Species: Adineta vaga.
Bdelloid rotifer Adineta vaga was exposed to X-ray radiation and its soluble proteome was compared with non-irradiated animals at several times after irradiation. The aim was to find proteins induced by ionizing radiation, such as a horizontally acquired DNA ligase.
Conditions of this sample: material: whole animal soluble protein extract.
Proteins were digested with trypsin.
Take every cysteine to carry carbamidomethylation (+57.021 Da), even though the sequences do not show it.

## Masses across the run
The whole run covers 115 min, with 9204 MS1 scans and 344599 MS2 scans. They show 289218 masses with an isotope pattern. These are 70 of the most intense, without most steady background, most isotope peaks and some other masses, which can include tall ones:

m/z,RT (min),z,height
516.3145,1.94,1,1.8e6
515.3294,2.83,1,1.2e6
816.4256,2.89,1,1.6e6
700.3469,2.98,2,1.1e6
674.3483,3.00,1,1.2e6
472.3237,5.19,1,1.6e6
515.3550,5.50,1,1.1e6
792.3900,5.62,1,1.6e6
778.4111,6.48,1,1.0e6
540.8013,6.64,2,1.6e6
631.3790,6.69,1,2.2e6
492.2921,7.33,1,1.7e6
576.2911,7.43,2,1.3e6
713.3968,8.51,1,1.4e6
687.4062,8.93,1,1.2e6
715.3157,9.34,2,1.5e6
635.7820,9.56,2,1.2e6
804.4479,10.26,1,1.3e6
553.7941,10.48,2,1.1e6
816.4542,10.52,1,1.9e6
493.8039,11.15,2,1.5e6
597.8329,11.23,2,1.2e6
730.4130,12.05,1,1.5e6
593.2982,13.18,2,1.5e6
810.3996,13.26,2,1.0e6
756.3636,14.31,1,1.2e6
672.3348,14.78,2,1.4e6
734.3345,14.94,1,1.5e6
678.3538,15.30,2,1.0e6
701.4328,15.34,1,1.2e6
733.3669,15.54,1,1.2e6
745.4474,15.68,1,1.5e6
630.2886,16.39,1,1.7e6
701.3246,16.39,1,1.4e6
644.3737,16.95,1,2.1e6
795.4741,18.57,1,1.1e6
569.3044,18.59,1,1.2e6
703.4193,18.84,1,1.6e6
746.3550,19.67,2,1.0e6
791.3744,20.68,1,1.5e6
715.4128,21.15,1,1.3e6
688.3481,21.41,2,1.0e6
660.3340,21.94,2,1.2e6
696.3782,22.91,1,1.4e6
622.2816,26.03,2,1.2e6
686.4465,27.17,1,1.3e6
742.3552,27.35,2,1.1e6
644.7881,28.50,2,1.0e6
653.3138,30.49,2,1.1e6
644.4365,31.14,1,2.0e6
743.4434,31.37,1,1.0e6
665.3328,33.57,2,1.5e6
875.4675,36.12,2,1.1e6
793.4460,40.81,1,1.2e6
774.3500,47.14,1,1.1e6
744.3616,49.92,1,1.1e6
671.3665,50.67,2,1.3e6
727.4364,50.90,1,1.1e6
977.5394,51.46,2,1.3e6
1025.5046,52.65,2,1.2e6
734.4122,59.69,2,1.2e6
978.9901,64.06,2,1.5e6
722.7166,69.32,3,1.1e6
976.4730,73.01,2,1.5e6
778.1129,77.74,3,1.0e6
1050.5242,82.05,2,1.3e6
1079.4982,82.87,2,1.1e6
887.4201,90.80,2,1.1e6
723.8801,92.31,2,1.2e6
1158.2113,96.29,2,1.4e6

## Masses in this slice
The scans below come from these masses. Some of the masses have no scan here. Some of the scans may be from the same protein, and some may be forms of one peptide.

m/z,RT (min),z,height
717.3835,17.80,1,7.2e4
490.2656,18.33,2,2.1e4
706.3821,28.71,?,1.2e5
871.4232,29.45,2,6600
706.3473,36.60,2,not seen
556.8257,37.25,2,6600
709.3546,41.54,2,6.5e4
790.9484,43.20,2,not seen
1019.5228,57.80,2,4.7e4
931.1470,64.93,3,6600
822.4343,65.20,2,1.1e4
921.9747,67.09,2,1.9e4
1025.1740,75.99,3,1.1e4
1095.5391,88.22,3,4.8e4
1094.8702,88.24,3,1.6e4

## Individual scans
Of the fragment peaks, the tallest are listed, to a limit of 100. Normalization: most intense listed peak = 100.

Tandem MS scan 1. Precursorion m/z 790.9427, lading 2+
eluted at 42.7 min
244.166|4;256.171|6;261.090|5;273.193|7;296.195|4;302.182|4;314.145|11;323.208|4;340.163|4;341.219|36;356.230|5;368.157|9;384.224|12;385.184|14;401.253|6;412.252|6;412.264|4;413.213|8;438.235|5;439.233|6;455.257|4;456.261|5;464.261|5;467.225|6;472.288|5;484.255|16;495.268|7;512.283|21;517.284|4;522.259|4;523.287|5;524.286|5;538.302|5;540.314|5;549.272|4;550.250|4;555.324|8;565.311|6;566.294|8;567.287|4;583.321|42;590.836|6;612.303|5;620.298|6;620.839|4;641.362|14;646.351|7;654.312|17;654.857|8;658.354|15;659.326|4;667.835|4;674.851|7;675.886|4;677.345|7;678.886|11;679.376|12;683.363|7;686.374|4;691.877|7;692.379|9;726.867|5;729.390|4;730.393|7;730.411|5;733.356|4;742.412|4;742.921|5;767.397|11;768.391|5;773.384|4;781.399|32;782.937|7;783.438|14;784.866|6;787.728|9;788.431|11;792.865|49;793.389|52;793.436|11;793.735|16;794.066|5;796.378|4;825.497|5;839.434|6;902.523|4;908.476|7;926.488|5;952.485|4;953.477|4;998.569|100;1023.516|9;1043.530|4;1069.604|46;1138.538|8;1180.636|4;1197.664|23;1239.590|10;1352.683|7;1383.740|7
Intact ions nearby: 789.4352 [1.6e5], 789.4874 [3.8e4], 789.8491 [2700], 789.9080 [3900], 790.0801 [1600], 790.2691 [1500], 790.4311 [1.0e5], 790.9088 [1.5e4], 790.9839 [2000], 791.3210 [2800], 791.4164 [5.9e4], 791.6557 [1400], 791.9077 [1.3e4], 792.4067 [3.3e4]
Proposed sequence: VVGQQAPIFTQAPPK, probability 0.99
Assigned peaks: 998.569: y9; 1069.604: y10; 583.321: b6; 341.219: y3; 1197.664: y11; 512.283: b5; 658.354: int PIFTQA; 641.362: y6; 385.184: int GQQA; 384.224: b4; 788.431: y7; 314.145: int GQQ; 692.379: y13²⁺ M+1; 555.324: a6; 566.294: b6-NH3; 654.857: y12-NH3²⁺; 413.213: int VGQQ; 683.363: y13-NH3²⁺; 691.877: y13²⁺; 565.311: b6-H2O; 412.252: y4; 540.314: y5; 356.230: a4; 523.287: y5-NH3; 244.166: y2; 323.208: y3-H2O; 1180.636: y11-NH3

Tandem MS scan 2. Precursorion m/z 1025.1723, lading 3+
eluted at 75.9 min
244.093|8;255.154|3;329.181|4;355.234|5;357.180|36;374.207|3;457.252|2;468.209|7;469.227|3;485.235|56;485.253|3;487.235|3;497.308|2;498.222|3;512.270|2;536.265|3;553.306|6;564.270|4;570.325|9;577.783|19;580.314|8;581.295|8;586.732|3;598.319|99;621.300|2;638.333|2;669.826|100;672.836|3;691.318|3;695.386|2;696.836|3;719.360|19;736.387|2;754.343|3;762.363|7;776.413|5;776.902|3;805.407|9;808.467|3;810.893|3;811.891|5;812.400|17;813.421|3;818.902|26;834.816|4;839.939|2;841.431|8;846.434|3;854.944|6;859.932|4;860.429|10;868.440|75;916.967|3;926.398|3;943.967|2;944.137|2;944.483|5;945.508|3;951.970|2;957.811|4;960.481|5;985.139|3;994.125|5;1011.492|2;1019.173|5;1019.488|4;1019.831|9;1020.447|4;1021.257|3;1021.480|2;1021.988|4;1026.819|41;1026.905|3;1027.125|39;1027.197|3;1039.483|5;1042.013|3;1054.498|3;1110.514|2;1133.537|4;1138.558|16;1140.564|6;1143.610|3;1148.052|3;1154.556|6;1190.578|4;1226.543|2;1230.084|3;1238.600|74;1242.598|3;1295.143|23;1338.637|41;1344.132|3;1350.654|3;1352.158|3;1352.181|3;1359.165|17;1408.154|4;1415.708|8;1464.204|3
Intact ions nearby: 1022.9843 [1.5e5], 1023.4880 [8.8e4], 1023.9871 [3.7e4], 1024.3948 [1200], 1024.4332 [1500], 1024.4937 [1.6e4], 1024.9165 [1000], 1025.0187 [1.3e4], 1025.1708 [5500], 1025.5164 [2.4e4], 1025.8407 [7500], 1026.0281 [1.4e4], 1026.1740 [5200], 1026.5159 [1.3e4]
Proposed sequence: NEIQIPLNGDHYELVPSPTDSTTYEIK, probability 0.99
Assigned peaks: 669.826: y12²⁺; 598.319: b5; 868.440: b15²⁺; 1238.600: y22²⁺; 485.235: b4; 1338.637: y12; 357.180: b3; 818.902: b14²⁺; 1295.143: y23²⁺; 719.360: y13²⁺; 577.783: y10²⁺; 1359.165: y24²⁺; 570.325: a5; 1019.831: p-NH3³⁺ M+1; 580.314: b5-H2O; 581.295: b5-NH3; 841.431: y7; 1415.708: y25²⁺; 244.093: b2; 468.209: b4-NH3; 762.363: b13²⁺; 1154.556: y10; 1019.173: p-H2O³⁺; 355.234: int IQI; 1039.483: y9-H2O; 960.481: b17²⁺; 1133.537: y20²⁺; 859.932: b15-NH3²⁺; 329.181: a3; 1019.488: p-NH3³⁺; 1464.204: b26²⁺; 1350.654: y24-NH3²⁺; 498.222: int PSPTD; 808.467: b7; 916.967: b16²⁺; 1230.084: y22-NH3²⁺; 736.387: y6-H2O; 951.970: b17-NH3²⁺; 621.300: y11²⁺

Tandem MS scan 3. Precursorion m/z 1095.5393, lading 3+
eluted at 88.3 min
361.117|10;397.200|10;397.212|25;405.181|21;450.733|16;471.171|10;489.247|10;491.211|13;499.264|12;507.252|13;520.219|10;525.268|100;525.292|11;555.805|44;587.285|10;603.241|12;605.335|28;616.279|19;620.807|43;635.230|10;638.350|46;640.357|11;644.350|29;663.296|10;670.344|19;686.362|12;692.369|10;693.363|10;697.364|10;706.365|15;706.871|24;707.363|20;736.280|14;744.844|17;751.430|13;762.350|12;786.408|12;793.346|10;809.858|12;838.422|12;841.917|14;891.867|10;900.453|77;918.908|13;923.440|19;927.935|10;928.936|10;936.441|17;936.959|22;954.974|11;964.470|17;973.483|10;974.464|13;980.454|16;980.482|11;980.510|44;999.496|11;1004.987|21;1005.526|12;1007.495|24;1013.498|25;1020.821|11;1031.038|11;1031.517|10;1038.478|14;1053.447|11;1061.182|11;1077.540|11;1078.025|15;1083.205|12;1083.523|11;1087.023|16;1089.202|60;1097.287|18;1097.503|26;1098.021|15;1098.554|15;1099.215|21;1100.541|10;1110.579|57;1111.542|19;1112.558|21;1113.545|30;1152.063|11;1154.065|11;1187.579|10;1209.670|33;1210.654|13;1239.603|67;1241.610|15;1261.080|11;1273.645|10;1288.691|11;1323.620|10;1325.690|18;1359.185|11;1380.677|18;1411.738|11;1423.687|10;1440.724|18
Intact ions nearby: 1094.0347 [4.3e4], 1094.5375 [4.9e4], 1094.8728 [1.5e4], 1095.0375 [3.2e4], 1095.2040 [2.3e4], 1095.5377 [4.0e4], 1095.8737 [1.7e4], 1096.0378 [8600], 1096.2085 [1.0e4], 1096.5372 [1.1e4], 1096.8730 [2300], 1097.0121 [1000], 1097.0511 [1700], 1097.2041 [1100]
Proposed sequence: FPQIAQTNPIVDSPDGYSVQM(ox)NDLIQYSK, probability 0.80 / FPQIAQTNPIVDSP(ox)DGYSVQMNDLIQYSK, probability 0.10
The fragments leave the site open.
Assigned peaks (top candidate): 525.268: y4; 900.453: b8; 1110.579: b10; 638.350: y5; 980.510: y8; 1209.670: b11; 397.212: y3; 1038.478: y18²⁺; 507.252: y4-H2O; 751.430: y6; 786.408: b7; 980.482: b9-NH3; 1411.738: b13; 1423.687: y12-H2O; 928.936: y16-NH3²⁺

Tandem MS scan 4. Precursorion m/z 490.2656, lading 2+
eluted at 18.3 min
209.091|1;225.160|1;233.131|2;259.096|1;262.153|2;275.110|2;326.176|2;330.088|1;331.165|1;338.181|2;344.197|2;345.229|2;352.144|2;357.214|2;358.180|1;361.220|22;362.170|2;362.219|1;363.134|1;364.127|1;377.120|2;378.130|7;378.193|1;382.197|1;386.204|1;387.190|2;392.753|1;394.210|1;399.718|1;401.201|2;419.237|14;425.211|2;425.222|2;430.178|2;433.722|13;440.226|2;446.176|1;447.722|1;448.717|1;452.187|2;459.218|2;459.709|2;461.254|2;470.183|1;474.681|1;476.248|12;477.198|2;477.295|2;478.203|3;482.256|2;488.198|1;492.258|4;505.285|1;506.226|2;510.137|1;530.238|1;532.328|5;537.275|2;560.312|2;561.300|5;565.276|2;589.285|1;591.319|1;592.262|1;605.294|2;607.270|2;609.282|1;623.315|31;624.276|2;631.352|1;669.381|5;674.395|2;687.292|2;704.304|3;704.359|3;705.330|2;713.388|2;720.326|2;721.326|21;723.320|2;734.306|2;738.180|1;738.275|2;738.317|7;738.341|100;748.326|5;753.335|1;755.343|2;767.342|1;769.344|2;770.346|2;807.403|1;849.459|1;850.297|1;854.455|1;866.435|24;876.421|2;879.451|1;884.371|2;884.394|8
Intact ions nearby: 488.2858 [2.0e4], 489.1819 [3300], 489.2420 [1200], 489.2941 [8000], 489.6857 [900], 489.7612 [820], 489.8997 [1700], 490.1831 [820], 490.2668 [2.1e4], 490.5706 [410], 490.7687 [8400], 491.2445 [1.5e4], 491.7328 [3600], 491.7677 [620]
Proposed sequence: LKDFDVSR, probability 0.99
Assigned peaks: 738.341: y6; 623.315: y5; 866.435: y7; 361.220: y3; 433.722: y7²⁺; 476.248: y4; 378.130: int DFD; 425.211: y7-NH3²⁺; 344.197: y3-NH3; 362.170: int FDV; 357.214: b3; 720.326: y6-H2O; 506.226: int KDFD; 477.198: int DFDV; 262.153: y2; 459.218: y4-NH3; 225.160: b2-NH3

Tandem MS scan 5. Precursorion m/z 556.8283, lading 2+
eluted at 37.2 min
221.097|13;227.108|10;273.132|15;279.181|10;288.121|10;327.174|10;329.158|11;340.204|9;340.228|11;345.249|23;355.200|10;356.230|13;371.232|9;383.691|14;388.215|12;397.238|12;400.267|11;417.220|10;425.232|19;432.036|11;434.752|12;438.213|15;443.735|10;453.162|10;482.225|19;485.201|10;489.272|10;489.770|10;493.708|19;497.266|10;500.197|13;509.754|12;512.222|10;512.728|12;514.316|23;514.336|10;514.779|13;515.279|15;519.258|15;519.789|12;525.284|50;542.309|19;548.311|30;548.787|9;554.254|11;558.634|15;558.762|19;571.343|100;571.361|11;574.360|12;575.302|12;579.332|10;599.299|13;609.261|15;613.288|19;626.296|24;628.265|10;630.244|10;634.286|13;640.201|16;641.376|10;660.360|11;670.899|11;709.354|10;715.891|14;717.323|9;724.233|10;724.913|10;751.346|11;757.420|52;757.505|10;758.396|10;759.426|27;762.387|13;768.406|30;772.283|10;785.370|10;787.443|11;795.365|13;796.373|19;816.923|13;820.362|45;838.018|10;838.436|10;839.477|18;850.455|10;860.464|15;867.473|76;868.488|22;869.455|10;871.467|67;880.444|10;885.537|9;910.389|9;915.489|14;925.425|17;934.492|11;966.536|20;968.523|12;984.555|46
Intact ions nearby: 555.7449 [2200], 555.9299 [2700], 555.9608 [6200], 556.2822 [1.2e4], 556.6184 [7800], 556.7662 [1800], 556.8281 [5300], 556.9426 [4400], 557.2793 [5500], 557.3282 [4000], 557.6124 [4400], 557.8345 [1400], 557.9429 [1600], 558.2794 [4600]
Proposed sequence: KLNWPEVVK, probability 0.99
Assigned peaks: 571.343: y5; 867.473: b7; 871.467: y7; 757.420: y6; 525.284: b4-NH3; 984.555: y8; 548.311: p-NH3²⁺; 768.406: b6; 514.316: a4; 345.249: y3; 966.536: b8; 425.232: b7-H2O²⁺; 542.309: b4; 839.477: a7; 356.230: b3; 850.455: b7-NH3

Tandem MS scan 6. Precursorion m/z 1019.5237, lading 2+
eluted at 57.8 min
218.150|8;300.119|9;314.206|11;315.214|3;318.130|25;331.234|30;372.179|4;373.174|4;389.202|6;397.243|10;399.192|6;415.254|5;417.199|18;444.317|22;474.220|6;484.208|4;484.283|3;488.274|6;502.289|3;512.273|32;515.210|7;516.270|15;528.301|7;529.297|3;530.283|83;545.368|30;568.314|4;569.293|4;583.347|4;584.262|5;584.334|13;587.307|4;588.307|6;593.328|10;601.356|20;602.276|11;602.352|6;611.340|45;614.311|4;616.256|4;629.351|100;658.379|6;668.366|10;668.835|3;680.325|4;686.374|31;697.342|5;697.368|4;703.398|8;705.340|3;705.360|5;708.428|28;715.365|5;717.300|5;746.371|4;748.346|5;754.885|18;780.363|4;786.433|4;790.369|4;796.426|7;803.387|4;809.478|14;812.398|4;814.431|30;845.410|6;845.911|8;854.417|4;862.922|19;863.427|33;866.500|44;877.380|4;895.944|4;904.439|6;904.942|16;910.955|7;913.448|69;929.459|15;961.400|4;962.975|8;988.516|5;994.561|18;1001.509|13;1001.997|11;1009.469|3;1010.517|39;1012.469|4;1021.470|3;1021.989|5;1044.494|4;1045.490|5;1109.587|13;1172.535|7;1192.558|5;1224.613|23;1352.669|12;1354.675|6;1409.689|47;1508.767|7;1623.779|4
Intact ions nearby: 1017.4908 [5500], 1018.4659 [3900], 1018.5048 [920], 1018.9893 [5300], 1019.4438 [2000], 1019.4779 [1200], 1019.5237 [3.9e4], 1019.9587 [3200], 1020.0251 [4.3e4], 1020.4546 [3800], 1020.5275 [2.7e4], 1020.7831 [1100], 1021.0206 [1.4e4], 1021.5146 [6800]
Proposed sequence: LVTTDVGQDDQGTYTLIAK, probability 0.99
Assigned peaks: 629.351: b6; 530.283: b5; 913.448: y17²⁺; 1409.689: y13; 611.340: b6-H2O; 866.500: y8; 1010.517: p-H2O²⁺; 863.427: y16²⁺ M+1; 512.273: b5-H2O; 686.374: b7; 814.431: b8; 545.368: y5; 331.234: y3; 708.428: y6; 318.130: int TTD; 1224.613: y11; 444.317: y4; 601.356: a6; 862.922: y16²⁺; 417.199: int VTTD; 994.561: y9; 754.885: y14²⁺; 904.942: y17-NH3²⁺; 929.459: b9; 809.478: y7; 1109.587: y10; 1352.669: y12; 314.206: b3; 397.243: b4-H2O; 668.366: b7-H2O; 300.119: int TTD-H2O; 218.150: y2; 962.975: y18²⁺; 1172.535: b11; 796.426: b8-H2O; 1508.767: y14; 904.439: y17-H2O²⁺; 658.379: a7; 1045.490: b10 M+1; 415.254: b4; 746.371: y14-NH3²⁺; 786.433: a8; 1623.779: y15; 1044.494: b10; 854.417: y16-NH3²⁺; 812.398: y15²⁺; 803.387: y15-H2O²⁺; 373.174: int TDVG; 705.340: y13²⁺; 502.289: a5

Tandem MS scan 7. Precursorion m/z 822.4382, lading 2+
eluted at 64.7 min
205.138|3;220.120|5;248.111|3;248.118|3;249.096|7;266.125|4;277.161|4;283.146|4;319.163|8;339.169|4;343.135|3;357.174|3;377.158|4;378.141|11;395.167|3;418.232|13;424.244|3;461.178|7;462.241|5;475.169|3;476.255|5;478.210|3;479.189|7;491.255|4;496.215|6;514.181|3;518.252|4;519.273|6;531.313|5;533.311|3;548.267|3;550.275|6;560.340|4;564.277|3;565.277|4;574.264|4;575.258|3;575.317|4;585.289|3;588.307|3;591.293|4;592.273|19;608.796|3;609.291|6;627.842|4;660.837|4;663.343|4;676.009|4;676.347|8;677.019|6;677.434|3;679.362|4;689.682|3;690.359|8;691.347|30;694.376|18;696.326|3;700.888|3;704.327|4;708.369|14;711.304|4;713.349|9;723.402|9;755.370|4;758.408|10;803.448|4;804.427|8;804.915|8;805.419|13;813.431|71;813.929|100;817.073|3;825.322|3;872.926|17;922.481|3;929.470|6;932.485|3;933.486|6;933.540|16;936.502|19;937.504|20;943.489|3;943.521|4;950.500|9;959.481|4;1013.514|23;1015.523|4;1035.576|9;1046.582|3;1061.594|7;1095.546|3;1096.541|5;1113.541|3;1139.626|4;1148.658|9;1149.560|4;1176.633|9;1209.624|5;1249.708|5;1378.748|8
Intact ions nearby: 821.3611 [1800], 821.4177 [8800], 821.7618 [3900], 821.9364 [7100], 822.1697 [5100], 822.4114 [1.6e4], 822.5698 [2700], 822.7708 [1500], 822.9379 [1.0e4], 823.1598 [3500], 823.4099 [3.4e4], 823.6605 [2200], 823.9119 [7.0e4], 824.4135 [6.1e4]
Proposed sequence: QHETLVLEYIVDGK, probability 0.99
Assigned peaks: 813.929: p-NH3²⁺; 813.431: p-H2O²⁺; 691.347: b6-NH3; 937.504: y8 M+1; 592.273: b5-NH3; 936.502: y8; 694.376: y6; 708.369: b6; 418.232: y4; 805.419: y7-H2O; 378.141: b3-NH3; 758.408: y13²⁺; 1148.658: y10; 950.500: b8; 1035.576: y9; 690.359: b6-H2O; 1378.748: y12; 804.427: b7-NH3; 319.163: y3; 479.189: b4-NH3; 249.096: b2-NH3; 496.215: b4; 609.291: b5; 531.313: y5; 1096.541: b9-NH3; 1249.708: y11; 1209.624: b10-NH3; 803.448: b7-H2O; 491.255: int YIVD; 266.125: b2; 377.158: b3-H2O; 591.293: b5-H2O; 1095.546: b9-H2O; 248.111: b2-H2O; 478.210: b4-H2O; 395.167: b3; 932.485: b8-H2O

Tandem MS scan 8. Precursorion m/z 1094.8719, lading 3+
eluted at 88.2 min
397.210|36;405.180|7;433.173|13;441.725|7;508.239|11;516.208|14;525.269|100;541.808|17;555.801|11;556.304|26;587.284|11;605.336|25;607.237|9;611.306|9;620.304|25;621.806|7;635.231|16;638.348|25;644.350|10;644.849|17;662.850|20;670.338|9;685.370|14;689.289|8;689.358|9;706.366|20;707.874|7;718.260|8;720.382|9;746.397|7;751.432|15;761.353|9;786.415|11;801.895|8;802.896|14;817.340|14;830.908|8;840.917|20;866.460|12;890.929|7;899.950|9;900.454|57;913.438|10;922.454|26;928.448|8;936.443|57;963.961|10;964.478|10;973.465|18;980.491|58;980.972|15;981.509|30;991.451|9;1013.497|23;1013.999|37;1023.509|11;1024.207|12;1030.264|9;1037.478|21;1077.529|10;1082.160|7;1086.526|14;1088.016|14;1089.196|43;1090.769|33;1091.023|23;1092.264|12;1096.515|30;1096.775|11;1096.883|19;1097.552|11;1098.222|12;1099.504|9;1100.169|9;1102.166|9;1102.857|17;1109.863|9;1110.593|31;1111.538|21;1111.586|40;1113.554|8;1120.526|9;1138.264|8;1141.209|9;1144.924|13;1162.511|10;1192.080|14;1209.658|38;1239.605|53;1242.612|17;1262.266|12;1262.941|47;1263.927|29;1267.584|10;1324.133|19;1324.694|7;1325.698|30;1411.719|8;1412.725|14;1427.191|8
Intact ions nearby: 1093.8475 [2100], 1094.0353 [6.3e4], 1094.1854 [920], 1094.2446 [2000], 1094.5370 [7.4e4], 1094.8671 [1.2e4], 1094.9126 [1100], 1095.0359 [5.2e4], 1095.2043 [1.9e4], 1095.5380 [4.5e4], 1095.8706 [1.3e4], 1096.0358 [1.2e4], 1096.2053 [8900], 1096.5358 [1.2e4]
Proposed sequence: unknown

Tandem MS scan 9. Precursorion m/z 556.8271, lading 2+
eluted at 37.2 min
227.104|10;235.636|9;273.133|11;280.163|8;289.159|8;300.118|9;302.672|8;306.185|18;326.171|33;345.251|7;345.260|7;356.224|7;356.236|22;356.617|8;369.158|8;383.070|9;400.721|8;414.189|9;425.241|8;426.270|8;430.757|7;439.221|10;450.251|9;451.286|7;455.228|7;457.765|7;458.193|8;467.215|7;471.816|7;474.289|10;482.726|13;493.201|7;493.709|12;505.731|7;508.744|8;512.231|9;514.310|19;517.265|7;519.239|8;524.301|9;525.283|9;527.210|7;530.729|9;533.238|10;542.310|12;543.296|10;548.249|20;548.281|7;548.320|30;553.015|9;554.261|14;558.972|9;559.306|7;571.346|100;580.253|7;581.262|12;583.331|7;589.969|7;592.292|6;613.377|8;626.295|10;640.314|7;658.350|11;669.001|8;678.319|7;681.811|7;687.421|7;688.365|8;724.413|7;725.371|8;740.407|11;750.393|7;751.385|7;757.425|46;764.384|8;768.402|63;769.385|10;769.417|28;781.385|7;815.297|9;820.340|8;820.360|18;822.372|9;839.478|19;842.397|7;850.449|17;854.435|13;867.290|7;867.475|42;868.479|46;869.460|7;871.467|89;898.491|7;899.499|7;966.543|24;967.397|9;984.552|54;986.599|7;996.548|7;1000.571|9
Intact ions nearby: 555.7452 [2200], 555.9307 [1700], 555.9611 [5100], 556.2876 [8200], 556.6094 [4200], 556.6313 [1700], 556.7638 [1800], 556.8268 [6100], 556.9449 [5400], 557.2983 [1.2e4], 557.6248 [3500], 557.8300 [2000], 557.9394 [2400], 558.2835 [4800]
The same precursor as scan 5 and at about the same time. Recurring here: scan 5's b6, b7, b8, y3, y5, y6, y7 and y8.
Proposed sequence: KLNWPEVVK, probability 0.99
Assigned peaks: 571.346: y5; 871.467: y7; 768.402: b6; 984.552: y8; 868.479: b7 M+1; 757.425: y6; 867.475: b7; 326.171: int PEV; 548.320: p-NH3²⁺; 966.543: b8; 839.478: a7; 850.449: b7-NH3; 854.435: y7-NH3; 542.310: b4; 740.407: a6; 227.104: int PE; 474.289: y4; 524.301: b4-H2O; 525.283: b4-NH3; 425.241: int PEVV; 750.393: b6-H2O; 345.251: y3; 751.385: b6-NH3

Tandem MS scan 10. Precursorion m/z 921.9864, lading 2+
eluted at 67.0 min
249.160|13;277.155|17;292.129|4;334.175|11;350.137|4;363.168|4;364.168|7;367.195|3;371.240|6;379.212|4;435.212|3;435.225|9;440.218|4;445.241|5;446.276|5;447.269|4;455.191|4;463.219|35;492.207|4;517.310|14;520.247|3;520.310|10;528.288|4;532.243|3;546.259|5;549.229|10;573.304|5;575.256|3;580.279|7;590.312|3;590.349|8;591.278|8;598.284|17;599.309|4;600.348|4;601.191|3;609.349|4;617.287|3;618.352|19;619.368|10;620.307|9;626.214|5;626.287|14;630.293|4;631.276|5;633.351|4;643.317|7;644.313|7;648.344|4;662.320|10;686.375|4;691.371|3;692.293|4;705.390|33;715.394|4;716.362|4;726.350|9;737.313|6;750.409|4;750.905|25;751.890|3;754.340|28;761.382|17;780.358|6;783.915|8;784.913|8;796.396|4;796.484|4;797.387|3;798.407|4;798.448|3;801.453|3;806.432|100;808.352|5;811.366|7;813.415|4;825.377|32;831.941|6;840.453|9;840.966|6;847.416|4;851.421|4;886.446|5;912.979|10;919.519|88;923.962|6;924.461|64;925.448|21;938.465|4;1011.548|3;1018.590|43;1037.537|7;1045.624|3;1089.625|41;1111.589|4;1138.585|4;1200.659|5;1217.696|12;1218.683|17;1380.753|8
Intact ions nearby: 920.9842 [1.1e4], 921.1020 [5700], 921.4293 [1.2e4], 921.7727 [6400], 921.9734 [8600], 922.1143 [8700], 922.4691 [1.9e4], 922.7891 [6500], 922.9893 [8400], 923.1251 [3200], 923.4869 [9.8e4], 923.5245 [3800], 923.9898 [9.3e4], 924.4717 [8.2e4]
Proposed sequence: YLGEYQAIITSTAGSIR, probability 0.99
Assigned peaks: 1018.590: y10; 1089.625: y11; 463.219: b4; 825.377: b7; 754.340: b6; 598.284: a5; 277.155: b2; 626.287: b5; 249.160: a2; 1217.696: y12; 334.175: b3; 912.979: p-H2O²⁺; 435.225: a4; 840.453: y16²⁺; 726.350: a6; 1380.753: y13; 783.915: y15²⁺; 831.941: y16-NH3²⁺; 737.313: b6-NH3; 808.352: b7-NH3; 1200.659: y12-NH3; 609.349: y12²⁺; 492.207: int EYQA; 600.348: y12-H2O²⁺; 350.137: int GEY; 938.465: b8; 363.168: int YQA; 797.387: a7; 691.371: y7

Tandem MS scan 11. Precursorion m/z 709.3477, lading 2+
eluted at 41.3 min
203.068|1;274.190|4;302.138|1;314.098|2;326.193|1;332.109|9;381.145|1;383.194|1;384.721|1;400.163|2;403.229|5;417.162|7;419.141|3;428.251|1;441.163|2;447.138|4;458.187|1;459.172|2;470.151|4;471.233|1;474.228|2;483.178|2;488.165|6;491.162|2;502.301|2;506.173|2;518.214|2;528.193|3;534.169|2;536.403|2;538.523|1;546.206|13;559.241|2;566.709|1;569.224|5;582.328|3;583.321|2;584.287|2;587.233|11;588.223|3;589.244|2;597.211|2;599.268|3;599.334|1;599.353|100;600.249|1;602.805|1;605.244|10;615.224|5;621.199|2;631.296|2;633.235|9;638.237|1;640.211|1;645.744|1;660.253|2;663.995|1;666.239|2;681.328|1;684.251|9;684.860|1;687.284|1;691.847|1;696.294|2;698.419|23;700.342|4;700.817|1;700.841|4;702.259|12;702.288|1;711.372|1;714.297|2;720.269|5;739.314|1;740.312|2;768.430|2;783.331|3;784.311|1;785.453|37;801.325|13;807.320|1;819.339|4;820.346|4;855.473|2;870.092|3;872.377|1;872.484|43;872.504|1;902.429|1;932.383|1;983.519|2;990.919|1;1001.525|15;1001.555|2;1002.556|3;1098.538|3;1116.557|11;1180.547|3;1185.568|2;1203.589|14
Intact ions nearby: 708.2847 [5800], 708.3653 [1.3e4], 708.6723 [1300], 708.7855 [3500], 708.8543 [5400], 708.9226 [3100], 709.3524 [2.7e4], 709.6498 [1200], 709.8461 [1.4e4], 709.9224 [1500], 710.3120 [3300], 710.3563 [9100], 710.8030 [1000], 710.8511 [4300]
Proposed sequence: DVSDESSVPVEVR, probability 0.99
Assigned peaks: 599.353: y5; 872.484: y8; 785.453: y7; 698.419: y6; 1001.525: y9; 1203.589: y11; 801.325: b8-H2O; 546.206: b5; 702.259: b7-H2O; 1116.557: y10; 605.244: a6; 633.235: b6; 332.109: int SDE; 417.162: b4; 720.269: b7; 615.224: b6-H2O; 403.229: y3; 700.841: p-H2O²⁺ M+1; 700.342: p-H2O²⁺; 274.190: y2; 819.339: b8; 820.346: b8 M+1; 528.193: b5-H2O; 582.328: y5-NH3; 1098.538: y10-H2O; 419.141: int SDES; 983.519: y9-H2O; 518.214: a5; 314.098: int SDE-H2O; 502.301: y4; 768.430: y7-NH3; 1185.568: y11-H2O; 203.068: int SD; 384.721: y7-NH3²⁺; 302.138: b3

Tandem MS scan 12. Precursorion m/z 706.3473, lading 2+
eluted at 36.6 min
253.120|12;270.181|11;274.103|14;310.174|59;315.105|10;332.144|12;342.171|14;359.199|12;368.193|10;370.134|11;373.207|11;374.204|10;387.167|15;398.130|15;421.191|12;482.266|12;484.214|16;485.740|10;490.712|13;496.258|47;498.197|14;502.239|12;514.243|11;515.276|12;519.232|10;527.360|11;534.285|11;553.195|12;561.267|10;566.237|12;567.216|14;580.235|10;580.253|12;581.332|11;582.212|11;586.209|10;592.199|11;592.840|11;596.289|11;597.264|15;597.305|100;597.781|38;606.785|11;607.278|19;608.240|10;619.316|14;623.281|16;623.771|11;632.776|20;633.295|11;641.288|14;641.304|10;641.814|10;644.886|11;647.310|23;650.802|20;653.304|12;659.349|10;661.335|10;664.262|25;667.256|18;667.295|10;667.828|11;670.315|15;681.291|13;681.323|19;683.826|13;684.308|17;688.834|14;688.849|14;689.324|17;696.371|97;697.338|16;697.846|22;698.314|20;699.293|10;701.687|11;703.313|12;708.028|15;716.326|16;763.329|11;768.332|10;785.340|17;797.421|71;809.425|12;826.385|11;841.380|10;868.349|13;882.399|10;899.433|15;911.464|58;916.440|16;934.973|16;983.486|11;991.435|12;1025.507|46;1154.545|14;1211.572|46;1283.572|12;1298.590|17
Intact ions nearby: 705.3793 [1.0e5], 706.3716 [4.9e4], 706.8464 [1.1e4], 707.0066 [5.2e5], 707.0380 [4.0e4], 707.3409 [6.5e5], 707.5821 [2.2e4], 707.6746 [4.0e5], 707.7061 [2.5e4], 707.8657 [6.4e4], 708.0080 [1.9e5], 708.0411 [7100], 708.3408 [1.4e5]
Proposed sequence: LSGENNTVTWYK, probability 0.99
Assigned peaks: 597.305: y4; 696.371: y5; 797.421: y6; 310.174: y2; 911.464: y7; 496.258: y3; 1211.572: y10; 1025.507: y8; 597.781: y10-NH3²⁺; 697.846: p-H2O²⁺ M+1; 698.314: b7-H2O; 1298.590: y11; 697.338: p-H2O²⁺; 916.440: b9; 716.326: b7; 597.264: b6-H2O; 641.288: y11-NH3²⁺; 1154.545: y9; 274.103: int SGE; 699.293: b7-NH3

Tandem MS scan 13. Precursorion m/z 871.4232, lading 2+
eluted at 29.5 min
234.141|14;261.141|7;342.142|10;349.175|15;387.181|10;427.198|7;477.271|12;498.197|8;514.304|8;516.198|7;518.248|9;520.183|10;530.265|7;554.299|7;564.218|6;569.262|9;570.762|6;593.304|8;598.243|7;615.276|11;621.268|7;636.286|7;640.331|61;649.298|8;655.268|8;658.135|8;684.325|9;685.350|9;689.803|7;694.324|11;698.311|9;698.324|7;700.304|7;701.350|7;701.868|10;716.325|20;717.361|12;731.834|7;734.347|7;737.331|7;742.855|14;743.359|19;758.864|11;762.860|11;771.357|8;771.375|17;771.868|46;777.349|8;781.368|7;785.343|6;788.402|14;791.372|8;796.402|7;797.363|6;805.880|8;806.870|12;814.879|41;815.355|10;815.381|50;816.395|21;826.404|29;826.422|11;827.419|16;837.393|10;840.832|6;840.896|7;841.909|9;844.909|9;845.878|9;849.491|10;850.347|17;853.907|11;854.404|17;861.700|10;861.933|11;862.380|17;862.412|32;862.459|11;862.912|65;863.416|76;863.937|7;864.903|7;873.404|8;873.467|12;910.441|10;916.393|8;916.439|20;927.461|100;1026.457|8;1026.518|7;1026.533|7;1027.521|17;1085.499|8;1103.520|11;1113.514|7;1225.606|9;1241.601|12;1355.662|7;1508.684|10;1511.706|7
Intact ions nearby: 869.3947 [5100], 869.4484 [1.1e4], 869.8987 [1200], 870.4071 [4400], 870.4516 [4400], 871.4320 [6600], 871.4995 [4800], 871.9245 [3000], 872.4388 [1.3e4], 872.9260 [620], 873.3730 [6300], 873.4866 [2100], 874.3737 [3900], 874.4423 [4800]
Compared with scan 12, the neutral mass is about 330.15 Da heavier. The peaks in common include that scan's b7 and b9. Shifted by that mass: that scan's y2 to 640.331 (y5 here), y3 to 826.404 (y6 here), y4 to 927.461 (y7 here), y5 to 1026.518 (y8 here), y7 to 1241.601 (y10 here).
Proposed sequence: LSGENNTVTWYKDSK, probability 0.99
Assigned peaks: 927.461: y7; 863.416: p-NH3²⁺ M+1; 862.912: p-NH3²⁺; 640.331: y5; 815.381: b8; 814.879: y14²⁺; 862.412: p-H2O²⁺; 826.404: y6; 916.439: b9; 716.325: b7; 743.359: y12²⁺ M+1; 349.175: y3; 742.855: y12²⁺; 234.141: y2; 477.271: y4; 1241.601: y10; 615.276: b6; 762.860: y13-NH3²⁺; 1508.684: b13; 387.181: b4; 910.441: y7-NH3; 698.311: b7-H2O; 771.357: y13²⁺; 1085.499: b10-NH3; 805.880: y14-H2O²⁺; 1026.518: y8; 598.243: b6-NH3; 1355.662: y11; 734.347: y12-NH3²⁺; 797.363: b8-H2O

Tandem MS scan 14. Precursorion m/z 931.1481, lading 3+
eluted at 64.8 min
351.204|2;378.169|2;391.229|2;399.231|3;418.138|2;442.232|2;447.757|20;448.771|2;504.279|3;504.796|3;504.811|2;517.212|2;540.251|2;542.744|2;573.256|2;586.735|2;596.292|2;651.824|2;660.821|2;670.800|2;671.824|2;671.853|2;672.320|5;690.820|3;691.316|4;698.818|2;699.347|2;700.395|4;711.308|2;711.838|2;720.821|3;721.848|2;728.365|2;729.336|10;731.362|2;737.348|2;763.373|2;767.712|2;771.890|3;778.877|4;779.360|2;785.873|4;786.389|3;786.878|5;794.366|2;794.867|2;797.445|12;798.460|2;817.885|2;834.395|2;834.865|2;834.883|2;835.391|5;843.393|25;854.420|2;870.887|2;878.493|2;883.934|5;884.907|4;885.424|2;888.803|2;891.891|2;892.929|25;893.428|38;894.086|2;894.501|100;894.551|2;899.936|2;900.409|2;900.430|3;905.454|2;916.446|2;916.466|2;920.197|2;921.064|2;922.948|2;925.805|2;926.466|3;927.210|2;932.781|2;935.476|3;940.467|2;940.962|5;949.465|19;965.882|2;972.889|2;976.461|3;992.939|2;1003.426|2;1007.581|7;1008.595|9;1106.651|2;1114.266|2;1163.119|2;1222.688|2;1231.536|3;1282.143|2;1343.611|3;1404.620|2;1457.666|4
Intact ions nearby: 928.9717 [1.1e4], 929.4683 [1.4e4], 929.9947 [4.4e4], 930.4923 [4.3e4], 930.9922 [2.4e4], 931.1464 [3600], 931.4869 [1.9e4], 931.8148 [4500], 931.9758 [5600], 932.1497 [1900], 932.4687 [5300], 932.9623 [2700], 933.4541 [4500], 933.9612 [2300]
Proposed sequence: VENQYGTHTAEINIDVLPPPVTQQK, probability 0.90
Assigned peaks: 894.501: y8; 893.428: b16²⁺ M+1; 843.393: b15²⁺; 892.929: b16²⁺; 447.757: y8²⁺; 949.465: b17²⁺; 797.445: y7; 729.336: b13²⁺; 1007.581: y9; 672.320: b12²⁺; 940.962: b17-NH3²⁺; 883.934: b16-H2O²⁺; 700.395: y6; 1457.666: b13; 785.873: b14²⁺; 691.316: b6; 399.231: y7²⁺; 504.279: y4; 1343.611: b12; 720.821: b13-NH3²⁺; 442.232: int NIDV; 1106.651: y10; 834.883: b15-NH3²⁺; 834.395: b15-H2O²⁺; 542.744: b10-NH3²⁺; 940.467: b17-H2O²⁺; 1282.143: y23²⁺

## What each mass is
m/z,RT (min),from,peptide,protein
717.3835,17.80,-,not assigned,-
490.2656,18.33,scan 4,LKDFDVSR,Ig-like domain-containing protein (A0A814QZZ7)
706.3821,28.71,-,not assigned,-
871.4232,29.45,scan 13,LSGENNTVTWYKDSK,Ig-like domain-containing protein (A0A814QZZ7)
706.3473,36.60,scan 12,LSGENNTVTWYK,Ig-like domain-containing protein (A0A814QZZ7)
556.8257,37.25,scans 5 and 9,KLNWPEVVK,Ig-like domain-containing protein (A0A814QZZ7)
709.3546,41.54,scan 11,DVSDESSVPVEVR,Ig-like domain-containing protein (A0A814QZZ7)
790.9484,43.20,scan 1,VVGQQAPIFTQAPPK,Ig-like domain-containing protein (A0A814QZZ7)
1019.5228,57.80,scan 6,LVTTDVGQDDQGTYTLIAK,Ig-like domain-containing protein (A0A814QZZ7)
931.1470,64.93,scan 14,VENQYGTHTAEINIDVLPPPVTQQK,Ig-like domain-containing protein (A0A814QZZ7)
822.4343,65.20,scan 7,QHETLVLEYIVDGK,Ig-like domain-containing protein (A0A814QZZ7)
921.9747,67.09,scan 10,YLGEYQAIITSTAGSIR,Ig-like domain-containing protein (A0A814QZZ7)
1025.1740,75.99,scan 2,NEIQIPLNGDHYELVPSPTDSTTYEIK,Ig-like domain-containing protein (A0A814QZZ7)
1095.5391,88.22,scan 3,FPQIAQTNPIVDSPDGYSVQM(ox)NDLIQYSK (site uncertain),Ig-like domain-containing protein (A0A814QZZ7)
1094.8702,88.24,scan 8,not assigned,-

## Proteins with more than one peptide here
- Scans 1, 2, 3, 4, 5, 6, 7, 9, 10, 11, 12, 13 and 14: 12 peptides of Ig-like domain-containing protein (XAT740_LOCUS19647, A0A814QZZ7, Adineta ricciae). These scans cover residues 5211-5237, 5287-5300, 5333-5351, 5491-5505, 5634-5650, 5656-5670, 5739-5771, 5850-5862, 6036-6044 and 6051-6079 of its 6079 residues.